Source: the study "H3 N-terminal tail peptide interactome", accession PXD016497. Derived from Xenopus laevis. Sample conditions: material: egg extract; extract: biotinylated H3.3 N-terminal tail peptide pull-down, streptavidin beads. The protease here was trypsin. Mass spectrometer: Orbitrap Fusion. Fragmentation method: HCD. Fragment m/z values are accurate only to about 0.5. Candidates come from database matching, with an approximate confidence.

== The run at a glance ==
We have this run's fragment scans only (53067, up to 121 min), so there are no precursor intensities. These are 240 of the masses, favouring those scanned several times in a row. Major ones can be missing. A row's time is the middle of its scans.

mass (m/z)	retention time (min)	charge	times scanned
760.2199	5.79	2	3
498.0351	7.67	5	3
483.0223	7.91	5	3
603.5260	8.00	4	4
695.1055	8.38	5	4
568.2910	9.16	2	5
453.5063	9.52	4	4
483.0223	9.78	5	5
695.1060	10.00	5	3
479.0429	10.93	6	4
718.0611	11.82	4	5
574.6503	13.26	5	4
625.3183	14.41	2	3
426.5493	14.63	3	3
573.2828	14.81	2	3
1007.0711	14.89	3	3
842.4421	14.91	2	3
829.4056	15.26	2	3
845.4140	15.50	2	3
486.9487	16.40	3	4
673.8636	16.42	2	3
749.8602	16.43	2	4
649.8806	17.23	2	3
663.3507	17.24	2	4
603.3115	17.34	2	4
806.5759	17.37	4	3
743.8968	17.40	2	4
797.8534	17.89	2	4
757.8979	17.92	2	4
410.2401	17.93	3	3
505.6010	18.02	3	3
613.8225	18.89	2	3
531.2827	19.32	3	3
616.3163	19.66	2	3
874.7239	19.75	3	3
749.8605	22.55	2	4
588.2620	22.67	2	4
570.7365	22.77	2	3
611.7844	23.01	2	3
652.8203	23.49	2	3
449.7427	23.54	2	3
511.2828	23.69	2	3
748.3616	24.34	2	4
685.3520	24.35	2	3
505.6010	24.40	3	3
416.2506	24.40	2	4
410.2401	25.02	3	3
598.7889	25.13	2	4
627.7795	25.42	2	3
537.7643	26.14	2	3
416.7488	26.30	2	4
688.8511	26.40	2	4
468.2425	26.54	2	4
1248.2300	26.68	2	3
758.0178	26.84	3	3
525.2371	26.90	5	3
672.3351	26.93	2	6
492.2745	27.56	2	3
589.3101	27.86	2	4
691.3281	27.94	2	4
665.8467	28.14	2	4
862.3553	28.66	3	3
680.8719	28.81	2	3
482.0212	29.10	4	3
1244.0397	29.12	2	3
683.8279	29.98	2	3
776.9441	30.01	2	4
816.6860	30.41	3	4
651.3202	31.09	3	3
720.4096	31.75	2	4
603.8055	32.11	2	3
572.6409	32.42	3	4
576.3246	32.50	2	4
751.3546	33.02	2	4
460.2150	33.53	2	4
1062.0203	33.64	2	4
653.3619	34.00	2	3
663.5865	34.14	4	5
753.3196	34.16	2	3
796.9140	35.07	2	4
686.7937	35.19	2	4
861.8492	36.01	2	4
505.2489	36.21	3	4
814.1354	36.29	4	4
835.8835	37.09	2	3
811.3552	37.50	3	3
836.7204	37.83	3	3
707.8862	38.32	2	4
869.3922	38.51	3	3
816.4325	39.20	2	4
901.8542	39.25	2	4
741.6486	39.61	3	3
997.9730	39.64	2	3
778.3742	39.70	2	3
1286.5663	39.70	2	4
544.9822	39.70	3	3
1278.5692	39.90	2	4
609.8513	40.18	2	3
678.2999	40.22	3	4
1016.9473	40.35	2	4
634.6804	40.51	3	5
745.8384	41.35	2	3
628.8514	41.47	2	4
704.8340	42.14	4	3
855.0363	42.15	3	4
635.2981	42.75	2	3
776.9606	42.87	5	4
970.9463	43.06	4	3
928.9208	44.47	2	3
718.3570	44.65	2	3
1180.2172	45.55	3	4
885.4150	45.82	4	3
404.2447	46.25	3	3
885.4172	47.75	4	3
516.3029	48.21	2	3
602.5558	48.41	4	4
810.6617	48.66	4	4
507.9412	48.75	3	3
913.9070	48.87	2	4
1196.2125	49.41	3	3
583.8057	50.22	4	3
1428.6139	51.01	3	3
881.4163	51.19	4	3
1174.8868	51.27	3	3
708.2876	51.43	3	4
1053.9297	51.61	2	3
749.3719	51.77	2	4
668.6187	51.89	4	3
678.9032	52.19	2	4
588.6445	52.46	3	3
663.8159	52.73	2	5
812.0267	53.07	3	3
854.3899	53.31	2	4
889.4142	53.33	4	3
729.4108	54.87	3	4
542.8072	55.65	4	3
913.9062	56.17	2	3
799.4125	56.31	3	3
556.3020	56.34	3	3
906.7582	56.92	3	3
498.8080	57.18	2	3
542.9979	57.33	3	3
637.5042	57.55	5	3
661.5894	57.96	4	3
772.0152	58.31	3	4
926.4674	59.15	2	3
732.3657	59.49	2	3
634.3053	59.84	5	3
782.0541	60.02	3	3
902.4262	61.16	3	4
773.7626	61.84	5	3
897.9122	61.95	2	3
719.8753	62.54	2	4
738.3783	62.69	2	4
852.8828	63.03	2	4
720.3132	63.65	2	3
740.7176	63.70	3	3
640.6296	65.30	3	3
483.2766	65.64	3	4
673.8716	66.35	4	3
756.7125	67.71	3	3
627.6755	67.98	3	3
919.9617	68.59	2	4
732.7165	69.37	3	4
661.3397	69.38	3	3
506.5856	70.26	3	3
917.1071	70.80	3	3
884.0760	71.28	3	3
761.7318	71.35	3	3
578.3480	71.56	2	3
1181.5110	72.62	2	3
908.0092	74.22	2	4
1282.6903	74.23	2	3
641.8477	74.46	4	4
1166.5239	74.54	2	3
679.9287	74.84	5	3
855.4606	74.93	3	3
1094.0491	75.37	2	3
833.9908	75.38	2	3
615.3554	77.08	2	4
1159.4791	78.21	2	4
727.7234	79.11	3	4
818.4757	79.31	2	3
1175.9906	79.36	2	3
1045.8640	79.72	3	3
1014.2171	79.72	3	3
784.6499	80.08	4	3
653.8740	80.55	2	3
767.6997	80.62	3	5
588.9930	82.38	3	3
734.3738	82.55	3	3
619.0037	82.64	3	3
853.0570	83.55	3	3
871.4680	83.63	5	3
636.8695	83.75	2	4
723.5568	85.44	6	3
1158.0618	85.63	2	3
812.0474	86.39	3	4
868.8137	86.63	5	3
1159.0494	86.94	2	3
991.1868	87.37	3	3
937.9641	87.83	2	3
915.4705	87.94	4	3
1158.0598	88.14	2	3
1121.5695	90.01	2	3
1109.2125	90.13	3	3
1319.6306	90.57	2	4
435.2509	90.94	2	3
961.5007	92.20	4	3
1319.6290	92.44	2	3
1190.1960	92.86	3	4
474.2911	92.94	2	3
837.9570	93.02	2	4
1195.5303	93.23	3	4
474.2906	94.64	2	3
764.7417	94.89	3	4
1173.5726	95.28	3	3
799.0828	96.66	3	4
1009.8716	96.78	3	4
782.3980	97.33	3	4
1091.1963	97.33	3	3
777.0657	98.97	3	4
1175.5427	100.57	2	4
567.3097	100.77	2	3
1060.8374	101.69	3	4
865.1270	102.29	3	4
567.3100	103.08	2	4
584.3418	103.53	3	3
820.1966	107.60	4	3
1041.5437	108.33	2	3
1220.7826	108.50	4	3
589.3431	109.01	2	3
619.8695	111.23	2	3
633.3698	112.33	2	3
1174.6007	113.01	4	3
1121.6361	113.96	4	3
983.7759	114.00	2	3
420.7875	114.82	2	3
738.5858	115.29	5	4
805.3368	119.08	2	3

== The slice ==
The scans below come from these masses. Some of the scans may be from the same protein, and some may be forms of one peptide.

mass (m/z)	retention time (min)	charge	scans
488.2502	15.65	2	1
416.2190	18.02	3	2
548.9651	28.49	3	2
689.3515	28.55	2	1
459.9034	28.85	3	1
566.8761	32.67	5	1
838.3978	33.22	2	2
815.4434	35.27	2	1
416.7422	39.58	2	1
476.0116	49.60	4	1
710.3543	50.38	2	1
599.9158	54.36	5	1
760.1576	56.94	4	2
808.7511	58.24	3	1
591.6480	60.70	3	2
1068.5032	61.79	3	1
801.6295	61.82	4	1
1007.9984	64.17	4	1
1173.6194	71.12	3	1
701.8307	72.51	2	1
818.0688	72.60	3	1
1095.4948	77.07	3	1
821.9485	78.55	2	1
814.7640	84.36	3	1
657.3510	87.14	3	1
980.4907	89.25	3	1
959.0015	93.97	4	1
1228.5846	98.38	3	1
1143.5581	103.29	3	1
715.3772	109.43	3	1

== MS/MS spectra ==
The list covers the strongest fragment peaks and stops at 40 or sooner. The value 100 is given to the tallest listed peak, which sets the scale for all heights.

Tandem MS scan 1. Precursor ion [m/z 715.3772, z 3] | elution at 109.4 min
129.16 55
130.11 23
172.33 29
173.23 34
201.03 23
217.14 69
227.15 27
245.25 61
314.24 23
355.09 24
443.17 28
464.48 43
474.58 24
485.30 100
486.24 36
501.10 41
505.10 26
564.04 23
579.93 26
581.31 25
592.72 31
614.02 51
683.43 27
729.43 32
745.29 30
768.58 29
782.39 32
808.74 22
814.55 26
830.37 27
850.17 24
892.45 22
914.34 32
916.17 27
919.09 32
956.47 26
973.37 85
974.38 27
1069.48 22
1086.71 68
ID: MITSAAGILSLLDEDEPQLK
Confidence in the match: 90%
Close rivals: nothing close
Peak assignments:
485.30  y4
729.43  y6
973.37  y8
1086.71  y9
245.25  b2
745.29  b8
830.37  b16++
129.16  y1-H2O
956.47  y8-NH3
1069.48  y9-NH3
227.15  b2-H2O
464.48  b10-H2O++
217.14  a2
486.24  y4 M+1
974.38  y8 M+1

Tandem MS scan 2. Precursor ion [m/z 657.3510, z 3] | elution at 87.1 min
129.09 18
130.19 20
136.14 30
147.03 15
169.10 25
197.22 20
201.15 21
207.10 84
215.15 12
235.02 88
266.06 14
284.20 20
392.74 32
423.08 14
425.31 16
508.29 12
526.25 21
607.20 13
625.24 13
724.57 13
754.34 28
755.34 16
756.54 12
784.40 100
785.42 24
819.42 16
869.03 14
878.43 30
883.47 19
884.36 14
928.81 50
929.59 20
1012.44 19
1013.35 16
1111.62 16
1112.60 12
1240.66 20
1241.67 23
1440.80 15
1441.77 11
ID: AYVPVSIEVEVPFDLHR
Confidence in the match: 99%
Close rivals: nothing close
Peak assignments:
425.31  y3
784.40  y6
392.74  y6++
883.47  y7
1012.44  y8
1111.62  y9
1240.66  y10
1440.80  y12
819.42  y14++
235.02  b2
207.10  a2
136.14  Imm-Y
785.42  y6 M+1
1013.35  y8 M+1
1112.60  y9 M+1
1441.77  y12 M+1

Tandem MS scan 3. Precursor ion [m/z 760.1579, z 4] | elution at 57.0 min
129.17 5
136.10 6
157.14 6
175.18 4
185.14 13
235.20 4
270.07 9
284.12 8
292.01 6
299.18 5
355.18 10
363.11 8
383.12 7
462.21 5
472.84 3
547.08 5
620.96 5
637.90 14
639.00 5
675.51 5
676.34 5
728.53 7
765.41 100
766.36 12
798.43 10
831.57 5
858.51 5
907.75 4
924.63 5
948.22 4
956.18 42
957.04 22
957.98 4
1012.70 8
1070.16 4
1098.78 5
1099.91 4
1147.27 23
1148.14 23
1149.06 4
ID: AIVYQAVPGDLPTQESKPAEAYRPPALR
Confidence in the match: 99%
Close rivals: nothing close
Peak assignments:
175.18  y1
355.18  y6++
620.96  y11++
907.75  y16++
956.18  y17++
637.90  y17+++
1012.70  y18++
675.51  y18+++
1070.16  y19++
1098.78  y20++
1147.27  y21++
765.41  y21+++
798.43  y22+++
185.14  b2
284.12  b3
948.22  b18++
270.07  y2-H2O
136.10  Imm-Y

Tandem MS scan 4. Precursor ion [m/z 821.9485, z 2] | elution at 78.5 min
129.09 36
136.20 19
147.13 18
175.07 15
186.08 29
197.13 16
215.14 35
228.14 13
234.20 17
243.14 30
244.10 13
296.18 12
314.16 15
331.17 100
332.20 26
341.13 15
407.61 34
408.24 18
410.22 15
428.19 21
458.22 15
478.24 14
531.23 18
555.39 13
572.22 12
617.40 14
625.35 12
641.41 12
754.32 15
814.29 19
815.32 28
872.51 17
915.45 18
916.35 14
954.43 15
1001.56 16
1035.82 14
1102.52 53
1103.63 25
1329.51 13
ID: ELANITELEVSIPSK
Confidence in the match: 99%
Close rivals: nothing close
Peak assignments:
147.13  y1
234.20  y2
331.17  y3
531.23  y5
872.51  y8
1001.56  y9
1102.52  y10
243.14  b2
314.16  b3
428.19  b4
129.09  y1-H2O
296.18  b3-H2O
410.22  b4-H2O
625.35  b6-NH3
754.32  b7-NH3
215.14  a2
1103.63  y10 M+1

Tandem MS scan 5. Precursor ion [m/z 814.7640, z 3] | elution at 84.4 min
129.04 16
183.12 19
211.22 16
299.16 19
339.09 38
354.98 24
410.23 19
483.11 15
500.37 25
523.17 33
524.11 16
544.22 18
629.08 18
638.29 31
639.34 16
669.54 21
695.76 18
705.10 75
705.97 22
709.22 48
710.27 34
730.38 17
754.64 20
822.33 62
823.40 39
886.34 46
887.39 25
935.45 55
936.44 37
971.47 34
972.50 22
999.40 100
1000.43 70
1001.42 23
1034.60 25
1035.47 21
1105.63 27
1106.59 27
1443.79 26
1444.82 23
ID: RGTGGAEEQLPLQAVLIADSFNR
Confidence in the match: 99%
Close rivals: nothing close
Peak assignments:
523.17  y4
638.29  y5
709.22  y6
822.33  y7
935.45  y8
1034.60  y9
1105.63  y10
1443.79  y13
629.08  b7
886.34  b9
999.40  b10
669.54  b13++
705.10  b14++
754.64  b15++
483.11  b6-NH3
695.76  b14-H2O++
129.04  a1
730.38  a8
354.98  y6++ or b4-NH3
500.37  b6 or b10++
639.34  y5 M+1
823.40  y7 M+1
887.39  b9 M+1
936.44  y8 M+1
1000.43  b10 M+1
1035.47  y9 M+1
1444.82  y13 M+1

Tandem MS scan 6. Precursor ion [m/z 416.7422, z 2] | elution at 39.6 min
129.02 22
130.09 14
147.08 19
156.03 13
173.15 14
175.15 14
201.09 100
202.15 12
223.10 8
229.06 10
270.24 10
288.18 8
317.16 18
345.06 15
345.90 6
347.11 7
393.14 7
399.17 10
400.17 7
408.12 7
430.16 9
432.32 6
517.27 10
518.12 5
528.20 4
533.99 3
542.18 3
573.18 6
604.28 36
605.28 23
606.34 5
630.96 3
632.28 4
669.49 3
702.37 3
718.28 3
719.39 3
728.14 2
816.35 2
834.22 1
ID: DISSIGLK
Confidence in the match: 90%
Close rivals: nothing close
Peak assignments:
147.08  y1
317.16  y3
430.16  y4
517.27  y5
604.28  y6
229.06  b2
573.18  b6
129.02  y1-H2O
201.09  a2
288.18  a3

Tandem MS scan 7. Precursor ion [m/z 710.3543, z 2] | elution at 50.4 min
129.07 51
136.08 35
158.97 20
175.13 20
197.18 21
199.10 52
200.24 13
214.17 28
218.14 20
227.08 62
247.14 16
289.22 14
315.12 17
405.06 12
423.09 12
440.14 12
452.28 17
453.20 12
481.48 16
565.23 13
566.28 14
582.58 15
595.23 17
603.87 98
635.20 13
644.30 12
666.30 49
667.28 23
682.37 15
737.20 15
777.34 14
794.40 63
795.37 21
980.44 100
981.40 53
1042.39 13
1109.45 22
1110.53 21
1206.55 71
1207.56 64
ID: VNPEWQTLYGGR
Confidence in the match: 99%
Close rivals: nothing close
Peak assignments:
175.13  y1
289.22  y3
452.28  y4
565.23  y5
666.30  y6
794.40  y7
980.44  y8
1109.45  y9
1206.55  y10
603.87  y10++
214.17  b2
440.14  b4
777.34  y7-NH3
197.18  b2-NH3
423.09  b4-NH3
737.20  b6-NH3
136.08  Imm-Y
158.97  Imm-W
667.28  y6 M+1
795.37  y7 M+1
981.40  y8 M+1
1207.56  y10 M+1

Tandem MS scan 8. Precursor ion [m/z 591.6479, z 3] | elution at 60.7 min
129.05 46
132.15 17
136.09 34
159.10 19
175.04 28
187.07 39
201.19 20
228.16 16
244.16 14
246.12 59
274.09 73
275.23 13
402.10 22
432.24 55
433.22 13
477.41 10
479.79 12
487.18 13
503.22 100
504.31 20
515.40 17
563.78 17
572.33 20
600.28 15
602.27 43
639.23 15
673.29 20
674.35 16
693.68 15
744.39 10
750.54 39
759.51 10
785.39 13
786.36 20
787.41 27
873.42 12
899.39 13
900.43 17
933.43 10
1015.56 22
ID: SWINEKDINAVAGSLR
Confidence in the match: 99%
Close rivals: nothing close
Peak assignments:
175.04  y1
432.24  y4
503.22  y5
602.27  y6
673.29  y7
787.41  y8
900.43  y9
1015.56  y10
572.33  y11++
693.68  y13++
750.54  y14++
274.09  b2
873.42  b7
246.12  a2
159.10  Imm-W
433.22  y4 M+1
504.31  y5 M+1

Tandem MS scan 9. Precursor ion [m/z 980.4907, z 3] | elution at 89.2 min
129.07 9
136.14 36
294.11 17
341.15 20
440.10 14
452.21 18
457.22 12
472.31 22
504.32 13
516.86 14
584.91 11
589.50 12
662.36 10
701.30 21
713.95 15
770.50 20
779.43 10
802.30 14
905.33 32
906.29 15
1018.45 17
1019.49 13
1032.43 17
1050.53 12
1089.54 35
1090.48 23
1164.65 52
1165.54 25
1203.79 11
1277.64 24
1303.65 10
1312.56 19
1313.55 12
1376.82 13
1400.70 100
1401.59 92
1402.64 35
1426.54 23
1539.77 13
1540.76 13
ID: ADHQPITEASYVNIPTIALCNTDSPLR
Confidence in the match: 40%
Close rivals: ADHQPLTEASYVNIPTIALCNTDSPLR (40%); ADHQPLTEASYVNLPTIALCNTDSPLR (15%)
The sequence fits with Ile and with Leu.
Peak assignments under the best match:
472.31  y4
294.11  y5++
802.30  y7
905.33  y8
1018.45  y9
1089.54  y10
1303.65  y12
1400.70  y13
701.30  y13++
452.21  b4
662.36  b6
1050.53  b10
1312.56  b12
1426.54  b13
713.95  b13++
1539.77  b14
770.50  b14++
1032.43  b10-H2O
516.86  b10-H2O++
136.14  Imm-Y
906.29  y8 M+1
1019.49  y9 M+1
1090.48  y10 M+1
1313.55  b12 M+1
1401.59  y13 M+1
1540.76  b14 M+1

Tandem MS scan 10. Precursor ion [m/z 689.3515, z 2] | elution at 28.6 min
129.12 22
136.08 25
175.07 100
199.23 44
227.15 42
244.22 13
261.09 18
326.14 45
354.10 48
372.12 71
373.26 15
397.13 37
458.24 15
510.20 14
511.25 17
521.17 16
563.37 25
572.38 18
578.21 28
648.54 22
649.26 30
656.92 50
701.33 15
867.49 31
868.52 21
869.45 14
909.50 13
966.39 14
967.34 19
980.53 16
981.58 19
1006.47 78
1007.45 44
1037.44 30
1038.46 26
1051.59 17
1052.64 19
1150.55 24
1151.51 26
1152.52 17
ID: AYHPFIAGPYNK
Confidence in the match: 99%
Close rivals: nothing close
Peak assignments:
261.09  y2
521.17  y4
578.21  y5
649.26  y6
909.50  y8
1006.47  y9
572.38  y10++
372.12  b3
129.12  y1-H2O
244.22  y2-NH3
354.10  b3-H2O
701.33  a6
136.08  Imm-Y
373.26  b3 M+1
1007.45  y9 M+1

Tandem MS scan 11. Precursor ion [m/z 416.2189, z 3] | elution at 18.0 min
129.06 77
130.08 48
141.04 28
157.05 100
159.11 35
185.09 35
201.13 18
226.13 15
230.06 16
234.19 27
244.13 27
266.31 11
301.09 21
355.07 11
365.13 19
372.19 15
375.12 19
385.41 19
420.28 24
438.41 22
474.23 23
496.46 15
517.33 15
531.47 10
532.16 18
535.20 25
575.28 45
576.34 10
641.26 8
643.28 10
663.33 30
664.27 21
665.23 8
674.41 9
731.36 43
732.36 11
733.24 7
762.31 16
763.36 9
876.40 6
ID: AIADNVKDWSK
Confidence in the match: 99%
Close rivals: nothing close
Peak assignments:
234.19  y2
420.28  y3
535.20  y4
663.33  y5
762.31  y6
876.40  y7
496.46  y8++
532.16  y9++
355.07  y9+++
185.09  b2
129.06  y1-H2O
157.05  a2
159.11  Imm-W
763.36  y6 M+1

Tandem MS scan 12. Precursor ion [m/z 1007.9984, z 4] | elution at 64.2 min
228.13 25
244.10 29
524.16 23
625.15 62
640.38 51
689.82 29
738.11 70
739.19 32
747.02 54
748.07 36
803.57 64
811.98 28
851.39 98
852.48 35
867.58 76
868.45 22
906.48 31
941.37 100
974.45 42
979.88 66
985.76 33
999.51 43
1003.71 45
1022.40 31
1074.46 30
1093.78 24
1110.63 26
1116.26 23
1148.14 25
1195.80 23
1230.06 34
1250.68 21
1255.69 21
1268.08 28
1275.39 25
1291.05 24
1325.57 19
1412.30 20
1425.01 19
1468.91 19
ID: GAVISQIRSDHDVNIQFPDKNDENQDQIIITGYER as its M+1 isotope
Confidence in the match: 90%
Close rivals: nothing close
Peak assignments:
524.16  y4
625.15  y5
738.11  y6
851.39  y7
1074.46  y18++
1148.14  y19++
1325.57  y22++
1230.06  y31+++
228.13  b3
640.38  b12++
689.82  b13++
747.02  b14++
803.57  b15++
867.58  b16++
1468.91  b26++
1022.40  b27+++
941.37  b17++ or b25+++
739.19  y6 M+1
852.48  y7 M+1

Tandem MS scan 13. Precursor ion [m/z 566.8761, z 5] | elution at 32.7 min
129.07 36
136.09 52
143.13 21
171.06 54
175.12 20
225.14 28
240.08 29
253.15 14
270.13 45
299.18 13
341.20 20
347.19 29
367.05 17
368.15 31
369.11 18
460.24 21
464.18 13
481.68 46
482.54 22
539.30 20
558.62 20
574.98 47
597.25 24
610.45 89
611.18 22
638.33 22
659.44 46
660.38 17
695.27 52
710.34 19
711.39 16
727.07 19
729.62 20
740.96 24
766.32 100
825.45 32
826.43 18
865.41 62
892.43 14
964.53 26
ID: QQQLEAENHEQYIAADHDLHIATR
Confidence in the match: 90%
Close rivals: nothing close
Peak assignments:
175.12  y1
347.19  y3
460.24  y4
597.25  y5
299.18  y5++
710.34  y6
825.45  y7
481.68  y8++
539.30  y9++
574.98  y10++
610.45  y11++
240.08  b2-NH3
367.05  b3-H2O
368.15  b3-NH3
740.96  b12-H2O++
136.09  Imm-Y
826.43  y7 M+1

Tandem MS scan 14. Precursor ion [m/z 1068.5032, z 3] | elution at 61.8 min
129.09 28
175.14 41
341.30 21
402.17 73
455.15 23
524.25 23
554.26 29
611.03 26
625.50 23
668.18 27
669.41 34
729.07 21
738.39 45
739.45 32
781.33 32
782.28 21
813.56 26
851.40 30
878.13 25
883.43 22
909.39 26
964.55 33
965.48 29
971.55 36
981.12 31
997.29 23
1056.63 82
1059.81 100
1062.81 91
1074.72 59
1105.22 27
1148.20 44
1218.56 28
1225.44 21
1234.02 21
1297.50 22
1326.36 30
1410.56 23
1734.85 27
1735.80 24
ID: SDHDVNIQFPDKNDENQDQIIITGYER
Confidence in the match: 99%
Close rivals: nothing close
Peak assignments:
175.14  y1
524.25  y4
738.39  y6
851.40  y7
964.55  y8
1074.72  y18++
1148.20  y19++
455.15  b4
554.26  b5
668.18  b6
781.33  b7
909.39  b8
813.56  b14++
878.13  b15++
1056.63  b18++
1234.02  b21++
1062.81  p-H2O+++

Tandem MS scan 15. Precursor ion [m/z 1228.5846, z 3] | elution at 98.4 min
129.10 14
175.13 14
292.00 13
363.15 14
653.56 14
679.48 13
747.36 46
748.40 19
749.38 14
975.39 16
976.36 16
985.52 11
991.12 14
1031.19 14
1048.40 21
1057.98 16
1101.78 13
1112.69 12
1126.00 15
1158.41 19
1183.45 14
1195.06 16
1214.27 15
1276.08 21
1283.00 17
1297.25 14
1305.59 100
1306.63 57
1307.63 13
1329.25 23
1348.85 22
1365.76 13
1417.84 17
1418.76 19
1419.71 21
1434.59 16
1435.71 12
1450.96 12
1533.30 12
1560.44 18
ID: YGAAM(ox)ALGICCSGT(-h2o)GNKEAINLLEPMTNDPVNYVR
Confidence in the match: 20%
Close rivals: YGAAM(ox)ALGICCS(-h2o)GTGNKEAINLLEPMTNDPVNYVR (10%); YGAAM(ox)ALGICCSGTGNKE(-h2o)AINLLEPMTNDPVNYVR (5%)
The fragments leave the site open.
Peak assignments under the best match:
175.13  y1
747.36  y6
976.36  y8
1305.59  y11
653.56  y11++
1434.59  y12
292.00  b3
363.15  b4
1126.00  b23++
748.40  y6 M+1
1306.63  y11 M+1
1435.71  y12 M+1

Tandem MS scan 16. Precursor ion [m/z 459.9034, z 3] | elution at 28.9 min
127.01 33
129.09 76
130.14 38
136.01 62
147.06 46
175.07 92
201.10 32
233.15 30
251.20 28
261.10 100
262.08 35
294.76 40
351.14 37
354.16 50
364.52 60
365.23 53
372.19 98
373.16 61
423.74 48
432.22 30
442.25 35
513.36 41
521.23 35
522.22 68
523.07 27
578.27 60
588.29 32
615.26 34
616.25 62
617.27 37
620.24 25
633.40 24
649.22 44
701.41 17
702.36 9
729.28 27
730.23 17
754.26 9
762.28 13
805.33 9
Same neutral mass as scan 10, at another charge and at about the same time. The peaks in common include scan 10's b3, y2, y4, y5 and y6.
ID: AYHPFIAGPYNK
Confidence in the match: 99%
Close rivals: nothing close
Peak assignments:
147.06  y1
261.10  y2
521.23  y4
578.27  y5
649.22  y6
762.28  y7
372.19  b3
729.28  b6
365.23  b6++
129.09  y1-H2O
354.16  b3-H2O
616.25  b5 or b11++
136.01  Imm-Y

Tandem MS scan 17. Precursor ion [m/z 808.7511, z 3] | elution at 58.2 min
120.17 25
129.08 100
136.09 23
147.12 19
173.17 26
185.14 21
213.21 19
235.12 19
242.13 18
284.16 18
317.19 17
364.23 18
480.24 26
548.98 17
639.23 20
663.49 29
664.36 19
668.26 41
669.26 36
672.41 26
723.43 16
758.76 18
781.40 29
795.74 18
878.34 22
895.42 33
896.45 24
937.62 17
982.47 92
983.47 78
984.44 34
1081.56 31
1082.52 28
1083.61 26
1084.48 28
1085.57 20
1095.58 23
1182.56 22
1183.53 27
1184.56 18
ID: LKPHEFQGGTFTVSNLGMYGIK
Confidence in the match: 99%
Close rivals: nothing close
Peak assignments:
147.12  y1
317.19  y3
480.24  y4
668.26  y6
781.40  y7
895.42  y8
982.47  y9
1081.56  y10
1182.56  y11
242.13  b2
1095.58  b10
672.41  b12++
129.08  y1-H2O
663.49  b12-H2O++
120.17  Imm-F
136.09  Imm-Y
896.45  y8 M+1

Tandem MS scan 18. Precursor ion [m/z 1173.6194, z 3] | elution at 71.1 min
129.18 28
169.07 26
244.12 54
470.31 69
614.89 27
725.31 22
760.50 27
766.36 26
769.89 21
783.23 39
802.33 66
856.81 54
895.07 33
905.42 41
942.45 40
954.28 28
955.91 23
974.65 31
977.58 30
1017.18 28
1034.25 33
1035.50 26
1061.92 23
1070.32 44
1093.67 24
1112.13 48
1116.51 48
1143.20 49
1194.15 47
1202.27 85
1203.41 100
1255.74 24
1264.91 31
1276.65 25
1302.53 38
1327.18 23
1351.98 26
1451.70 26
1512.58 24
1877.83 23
ID: unknown

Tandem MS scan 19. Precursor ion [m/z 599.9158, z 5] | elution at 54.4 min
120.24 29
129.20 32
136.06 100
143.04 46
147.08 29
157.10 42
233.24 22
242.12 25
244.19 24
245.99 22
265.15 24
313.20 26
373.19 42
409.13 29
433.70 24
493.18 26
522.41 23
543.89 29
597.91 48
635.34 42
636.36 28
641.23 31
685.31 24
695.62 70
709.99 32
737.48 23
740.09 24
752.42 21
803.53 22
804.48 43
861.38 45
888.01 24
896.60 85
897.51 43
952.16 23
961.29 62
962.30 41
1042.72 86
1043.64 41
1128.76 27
ID: none found

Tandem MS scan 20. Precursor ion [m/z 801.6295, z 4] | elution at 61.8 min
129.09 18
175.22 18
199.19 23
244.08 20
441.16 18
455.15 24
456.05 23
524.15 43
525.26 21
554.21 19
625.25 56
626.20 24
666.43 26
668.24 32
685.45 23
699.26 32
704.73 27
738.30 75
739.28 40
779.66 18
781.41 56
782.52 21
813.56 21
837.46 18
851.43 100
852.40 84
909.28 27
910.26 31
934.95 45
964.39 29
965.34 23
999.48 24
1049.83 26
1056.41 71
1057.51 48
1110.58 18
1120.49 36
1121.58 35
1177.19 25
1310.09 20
Same neutral mass as scan 14, at another charge and at about the same time. Recurring here: scan 14's b5, b6, b8, b14++, y4, y6, y7 and y8.
ID: SDHDVNIQFPDKNDENQDQIIITGYER
Confidence in the match: 99%
Close rivals: nothing close
Peak assignments:
524.15  y4
625.25  y5
738.30  y6
851.43  y7
964.39  y8
455.15  b4
554.21  b5
668.24  b6
909.28  b8
699.26  b12++
813.56  b14++
934.95  b16++
666.43  b17+++
704.73  b18+++
1120.49  b19++
1177.19  b20++
1056.41  b9 or b18++
626.20  y5 M+1
739.28  y6 M+1

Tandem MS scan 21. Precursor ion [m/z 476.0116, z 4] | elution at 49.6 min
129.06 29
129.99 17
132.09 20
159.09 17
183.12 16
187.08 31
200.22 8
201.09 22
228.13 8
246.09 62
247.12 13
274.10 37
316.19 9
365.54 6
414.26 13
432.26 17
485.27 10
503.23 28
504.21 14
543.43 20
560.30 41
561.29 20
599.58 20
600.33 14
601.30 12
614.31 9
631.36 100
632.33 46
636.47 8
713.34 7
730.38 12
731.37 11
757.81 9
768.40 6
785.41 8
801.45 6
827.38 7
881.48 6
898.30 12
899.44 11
Against scan 8, this peptide measures about 128.10 Da heavier. Shared peaks include that scan's b2. Moved by the same mass, divided by the ion's charge: that scan's y4 to 560.30 (y5 here), y5 to 631.36 (y6 here), y6 to 730.38 (y7 here), y7 to 801.45 (y8 here), y11++ to 636.47 (y12++ here).
ID: SWINEKDINAVAGSLRK
Confidence in the match: 99%
Close rivals: nothing close
Peak assignments:
503.23  y4
560.30  y5
631.36  y6
316.19  y6++
730.38  y7
365.54  y7++
801.45  y8
636.47  y12++
757.81  y14++
274.10  b2
129.06  y1-H2O
614.31  y6-NH3
713.34  y7-NH3
246.09  a2
543.43  y15+++ or y5-NH3
159.09  Imm-W
561.29  y5 M+1
632.33  y6 M+1

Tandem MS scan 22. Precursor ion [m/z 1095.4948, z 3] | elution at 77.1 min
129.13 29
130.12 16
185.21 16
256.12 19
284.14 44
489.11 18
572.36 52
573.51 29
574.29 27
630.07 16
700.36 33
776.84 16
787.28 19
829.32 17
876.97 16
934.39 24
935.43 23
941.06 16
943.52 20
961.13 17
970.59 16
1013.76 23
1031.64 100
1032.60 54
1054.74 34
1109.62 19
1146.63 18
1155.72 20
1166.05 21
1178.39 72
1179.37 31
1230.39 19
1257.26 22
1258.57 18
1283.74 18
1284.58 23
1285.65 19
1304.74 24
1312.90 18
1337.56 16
ID: DAPWTTGSNEKAPDMSSSEDFPSFGAPVTQK
Confidence in the match: 60%
Close rivals: nothing close
Peak assignments:
572.36  y5
700.36  y7
934.39  y9
1031.64  y10
284.14  b3
1258.57  b12
630.07  b12++
129.13  y1-H2O
829.32  y8-H2O
1337.56  b13-H2O
256.12  a3
1178.39  y22++ or y11
1032.60  y10 M+1

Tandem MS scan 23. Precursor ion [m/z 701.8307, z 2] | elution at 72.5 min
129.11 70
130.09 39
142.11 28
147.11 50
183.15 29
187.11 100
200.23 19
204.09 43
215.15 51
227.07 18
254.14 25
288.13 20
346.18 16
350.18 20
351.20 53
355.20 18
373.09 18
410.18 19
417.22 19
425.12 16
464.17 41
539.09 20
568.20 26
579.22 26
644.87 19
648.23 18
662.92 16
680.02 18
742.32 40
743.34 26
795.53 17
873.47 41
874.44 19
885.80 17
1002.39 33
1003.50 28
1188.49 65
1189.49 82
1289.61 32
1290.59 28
ID: ITGEEMYDIFGK
Confidence in the match: 99%
Close rivals: nothing close
Peak assignments:
147.11  y1
204.09  y2
351.20  y3
464.17  y4
579.22  y5
742.32  y6
873.47  y7
1002.39  y8
1188.49  y10
1289.61  y11
215.15  b2
129.11  y1-H2O
254.14  b3-H2O
187.11  a2
373.09  a4
874.44  y7 M+1
1290.59  y11 M+1

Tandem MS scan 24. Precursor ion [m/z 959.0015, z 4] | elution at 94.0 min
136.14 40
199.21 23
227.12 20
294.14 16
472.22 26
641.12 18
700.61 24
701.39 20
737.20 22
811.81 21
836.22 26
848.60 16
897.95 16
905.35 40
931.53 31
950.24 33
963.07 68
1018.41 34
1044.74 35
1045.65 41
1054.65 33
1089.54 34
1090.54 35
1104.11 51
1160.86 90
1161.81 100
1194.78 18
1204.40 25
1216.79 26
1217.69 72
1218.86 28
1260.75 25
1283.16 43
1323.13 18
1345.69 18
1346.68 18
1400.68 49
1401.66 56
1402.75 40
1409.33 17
ID: LLVVTDPRADHQPITEASYVNIPTIALCNTDSPLR
Confidence in the match: 35%
Close rivals: LLVVTDPRADHQPLTEASYVNIPTIALCNTDSPLR (35%); LLVVTDPRADHQPLTEASYVNLPTIALCNTDSPLR (15%)
The sequence fits with Ile and with Leu.
Peak assignments under the best match:
472.22  y4
294.14  y5++
905.35  y8
1018.41  y9
1089.54  y10
1400.68  y13
227.12  b2
1345.69  b12
1160.86  b21++
811.81  b22+++
199.21  a2
136.14  Imm-Y
1346.68  b12 M+1

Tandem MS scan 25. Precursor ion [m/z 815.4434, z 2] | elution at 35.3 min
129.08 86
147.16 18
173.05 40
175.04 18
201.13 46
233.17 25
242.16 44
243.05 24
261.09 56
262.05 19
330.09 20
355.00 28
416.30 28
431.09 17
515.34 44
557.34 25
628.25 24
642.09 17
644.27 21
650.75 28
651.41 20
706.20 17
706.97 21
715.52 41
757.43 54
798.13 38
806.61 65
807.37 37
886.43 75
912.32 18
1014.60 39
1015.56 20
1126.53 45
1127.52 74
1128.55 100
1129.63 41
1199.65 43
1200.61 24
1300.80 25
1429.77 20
ID: SLETANKELEVQIR
Confidence in the match: 99%
Close rivals: nothing close
Peak assignments:
175.04  y1
416.30  y3
515.34  y4
644.27  y5
757.43  y6
886.43  y7
1014.60  y8
1128.55  y9
1199.65  y10
1300.80  y11
650.75  y11++
1429.77  y12
715.52  y12++
201.13  b2
330.09  b3
431.09  b4
642.09  y11-H2O++
173.05  a2
806.61  p-H2O++
1015.56  y8 M+1
1129.63  y9 M+1
1200.61  y10 M+1

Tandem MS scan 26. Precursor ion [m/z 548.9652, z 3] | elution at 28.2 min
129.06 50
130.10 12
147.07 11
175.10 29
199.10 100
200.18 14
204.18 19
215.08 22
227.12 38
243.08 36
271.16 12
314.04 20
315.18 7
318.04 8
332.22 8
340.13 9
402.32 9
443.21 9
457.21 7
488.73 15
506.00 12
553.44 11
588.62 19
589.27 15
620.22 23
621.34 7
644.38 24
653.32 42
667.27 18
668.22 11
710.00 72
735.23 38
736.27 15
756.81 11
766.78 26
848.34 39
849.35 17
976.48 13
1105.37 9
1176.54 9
ID: IILEAEKIDGGSSQGK
Confidence in the match: 99%
Close rivals: nothing close
Peak assignments:
147.07  y1
204.18  y2
332.22  y3
620.22  y7
735.23  y8
848.34  y9
976.48  y10
488.73  y10++
1105.37  y11
553.44  y11++
1176.54  y12
588.62  y12++
653.32  y13++
710.00  y14++
766.78  y15++
227.12  b2
340.13  b3
129.06  y1-H2O
314.04  y3-H2O
644.38  y13-H2O++
199.10  a2
621.34  y7 M+1
736.27  y8 M+1
849.35  y9 M+1

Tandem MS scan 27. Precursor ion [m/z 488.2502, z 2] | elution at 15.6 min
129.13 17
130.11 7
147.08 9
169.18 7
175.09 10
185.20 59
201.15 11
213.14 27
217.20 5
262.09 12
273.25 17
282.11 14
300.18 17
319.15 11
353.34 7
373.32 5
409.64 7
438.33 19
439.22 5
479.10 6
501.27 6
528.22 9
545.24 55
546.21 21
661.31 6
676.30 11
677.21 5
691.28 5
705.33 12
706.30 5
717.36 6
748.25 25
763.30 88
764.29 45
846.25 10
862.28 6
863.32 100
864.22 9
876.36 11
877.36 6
ID: VLSMPEGSR
Confidence in the match: 99%
Close rivals: nothing close
Peak assignments:
175.09  y1
262.09  y2
319.15  y3
545.24  y5
273.25  y5++
676.30  y6
763.30  y7
876.36  y8
213.14  b2
300.18  b3
528.22  b5
373.32  y7-H2O++
282.11  b3-H2O
185.20  a2
546.21  y5 M+1
677.21  y6 M+1
764.29  y7 M+1
877.36  y8 M+1

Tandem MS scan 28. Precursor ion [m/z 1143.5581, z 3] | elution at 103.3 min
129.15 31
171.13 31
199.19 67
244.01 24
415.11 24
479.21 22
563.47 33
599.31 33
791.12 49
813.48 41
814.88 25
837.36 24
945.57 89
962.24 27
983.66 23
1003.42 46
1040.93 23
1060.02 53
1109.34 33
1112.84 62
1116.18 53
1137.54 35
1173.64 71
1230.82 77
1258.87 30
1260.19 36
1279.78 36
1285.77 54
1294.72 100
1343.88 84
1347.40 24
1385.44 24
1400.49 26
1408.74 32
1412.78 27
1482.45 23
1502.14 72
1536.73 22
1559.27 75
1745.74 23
ID: VVLDGEEVQIDILDTAGQ(deam)EDYAAIRDNYFR
Confidence in the match: 25%
Close rivals: VVLDGEEVQIDILDTAGQEDYAAIRDN(deam)YFR (5%)
The fragments leave the site open.
Peak assignments under the best match:
599.31  y4
983.66  y7
563.47  y9++
1003.42  y17++
1060.02  y18++
1230.82  y21++
1294.72  y22++
1343.88  y23++
1408.74  y24++
1502.14  y26++
1559.27  y27++
199.19  b2
814.88  y21-H2O+++
1400.49  y24-NH3++
171.13  a2
1137.54  p-H2O+++

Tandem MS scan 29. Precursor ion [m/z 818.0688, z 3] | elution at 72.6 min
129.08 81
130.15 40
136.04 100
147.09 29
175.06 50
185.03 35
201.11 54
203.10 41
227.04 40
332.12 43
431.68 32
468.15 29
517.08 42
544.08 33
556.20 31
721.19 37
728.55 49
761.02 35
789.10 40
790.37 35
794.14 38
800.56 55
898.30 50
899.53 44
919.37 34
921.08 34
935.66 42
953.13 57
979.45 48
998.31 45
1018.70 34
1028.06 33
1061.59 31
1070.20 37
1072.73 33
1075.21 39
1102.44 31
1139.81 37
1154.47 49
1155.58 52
ID: MAEYSSTAGVTSINAALMHTLQR
Confidence in the match: 99%
Close rivals: nothing close
Peak assignments:
517.08  y4
1154.47  y10
728.55  y13++
979.45  y19++
203.10  b2
332.12  b3
1139.81  b22++
175.06  y1 or a2
898.30  y7 or b9
136.04  Imm-Y

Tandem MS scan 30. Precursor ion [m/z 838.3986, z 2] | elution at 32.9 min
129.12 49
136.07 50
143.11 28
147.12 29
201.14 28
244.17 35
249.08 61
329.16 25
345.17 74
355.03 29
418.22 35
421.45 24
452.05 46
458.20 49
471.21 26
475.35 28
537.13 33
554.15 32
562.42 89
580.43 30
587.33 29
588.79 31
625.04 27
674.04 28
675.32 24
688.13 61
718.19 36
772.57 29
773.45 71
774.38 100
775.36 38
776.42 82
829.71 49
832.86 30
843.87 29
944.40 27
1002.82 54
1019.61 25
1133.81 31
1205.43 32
ID: AVGNETQAEPVGAW(diox)SK
Confidence in the match: 40%
Close rivals: nothing close
Peak assignments:
147.12  y1
452.05  y3
580.43  y5
776.42  y7
1205.43  y11
471.21  b5
129.12  y1-H2O
554.15  b6-H2O
143.11  a2
829.71  p-H2O++

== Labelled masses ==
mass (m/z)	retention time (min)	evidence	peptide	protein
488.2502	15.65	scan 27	VLSMPEGSR	psmd1.L
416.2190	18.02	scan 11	AIADNVKDWSK	tpi1
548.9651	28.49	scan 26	IILEAEKIDGGSSQGK	rheb.L
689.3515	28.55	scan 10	AYHPFIAGPYNK	hdlbp.L
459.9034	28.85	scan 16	AYHPFIAGPYNK	hdlbp.L
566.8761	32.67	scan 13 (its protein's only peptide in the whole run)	QQQLEAENHEQYIAADHDLHIATR	gemin8.S (rests on one peptide)
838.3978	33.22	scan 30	AVGNETQAEPVGAW(diox)SK (only a guess)	hdlbp.L, if the peptide is right
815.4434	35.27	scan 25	SLETANKELEVQIR	krt18-b (or a close relative)
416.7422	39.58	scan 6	DISSIGLK	-
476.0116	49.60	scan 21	SWINEKDINAVAGSLRK	bzw1
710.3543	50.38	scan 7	VNPEWQTLYGGR	ttf2.S
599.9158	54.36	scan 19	not assigned	-
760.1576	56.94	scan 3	AIVYQAVPGDLPTQESKPAEAYRPPALR	eif2a
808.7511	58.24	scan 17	LKPHEFQGGTFTVSNLGMYGIK	dlat.L
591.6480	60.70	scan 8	SWINEKDINAVAGSLR	bzw1
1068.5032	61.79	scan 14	SDHDVNIQFPDKNDENQDQIIITGYER	hdlbp.L
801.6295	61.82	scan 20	SDHDVNIQFPDKNDENQDQIIITGYER	hdlbp.L
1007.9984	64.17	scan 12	GAVISQIRSDHDVNIQFPDKNDENQDQIIITGYER as its M+1 isotope	hdlbp.L
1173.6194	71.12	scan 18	not assigned	-
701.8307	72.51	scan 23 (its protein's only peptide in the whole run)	ITGEEMYDIFGK	Splicing factor 3B subunit 6 (A0A974CXK6) (rests on one peptide)
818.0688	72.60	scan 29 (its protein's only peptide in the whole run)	MAEYSSTAGVTSINAALMHTLQR	Gosr1 (rests on one peptide)
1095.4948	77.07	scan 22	DAPWTTGSNEKAPDMSSSEDFPSFGAPVTQK (uncertain)	hdlbp.L, if the peptide is right
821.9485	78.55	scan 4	ELANITELEVSIPSK	hdlbp.L
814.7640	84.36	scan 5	RGTGGAEEQLPLQAVLIADSFNR	eif2b5.S
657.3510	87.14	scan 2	AYVPVSIEVEVPFDLHR	a variant or close relative of hdlbp.L
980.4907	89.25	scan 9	ADHQPITEASYVNIPTIALCNTDSPLR (I or L uncertain)	rpsa
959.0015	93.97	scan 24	LLVVTDPRADHQPITEASYVNIPTIALCNTDSPLR (I or L uncertain)	rpsa
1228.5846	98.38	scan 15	YGAAM(ox)ALGICCSGT(-h2o)GNKEAINLLEPMTNDPVNYVR (only a guess)	psmd1.L, if the peptide is right
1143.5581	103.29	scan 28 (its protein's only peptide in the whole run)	VVLDGEEVQIDILDTAGQ(deam)EDYAAIRDNYFR (only a guess)	ralb-a (or a close relative), if the peptide is right (rests on one peptide)
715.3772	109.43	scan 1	MITSAAGILSLLDEDEPQLK	psmd1.L

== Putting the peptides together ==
- Scans 1 and 27: 2 peptides of 26S proteasome non-ATPase regulatory subunit 1 (psmd1.L, Q4V874). These scans cover residues 1-20 and 889-897 of its 951 residues. Scan 15 may belong here too.
- Scans 2, 4, 10, 12, 14, 16 and 20: 5 peptides of Vigilin (hdlbp.L, A0A1L8GAR0) or of its close relatives. Scans 22 and 30 may belong here too.
- Scans 8 and 21: 2 peptides of eIF5-mimic protein 2 (bzw1, Q8AVM7). These scans cover residues 192-208 of its 419 residues.
- Scans 9 and 24: 2 peptides of Small ribosomal subunit protein uS2 (rpsa, Q3ZM03). These scans cover residues 121-155 of its 306 residues.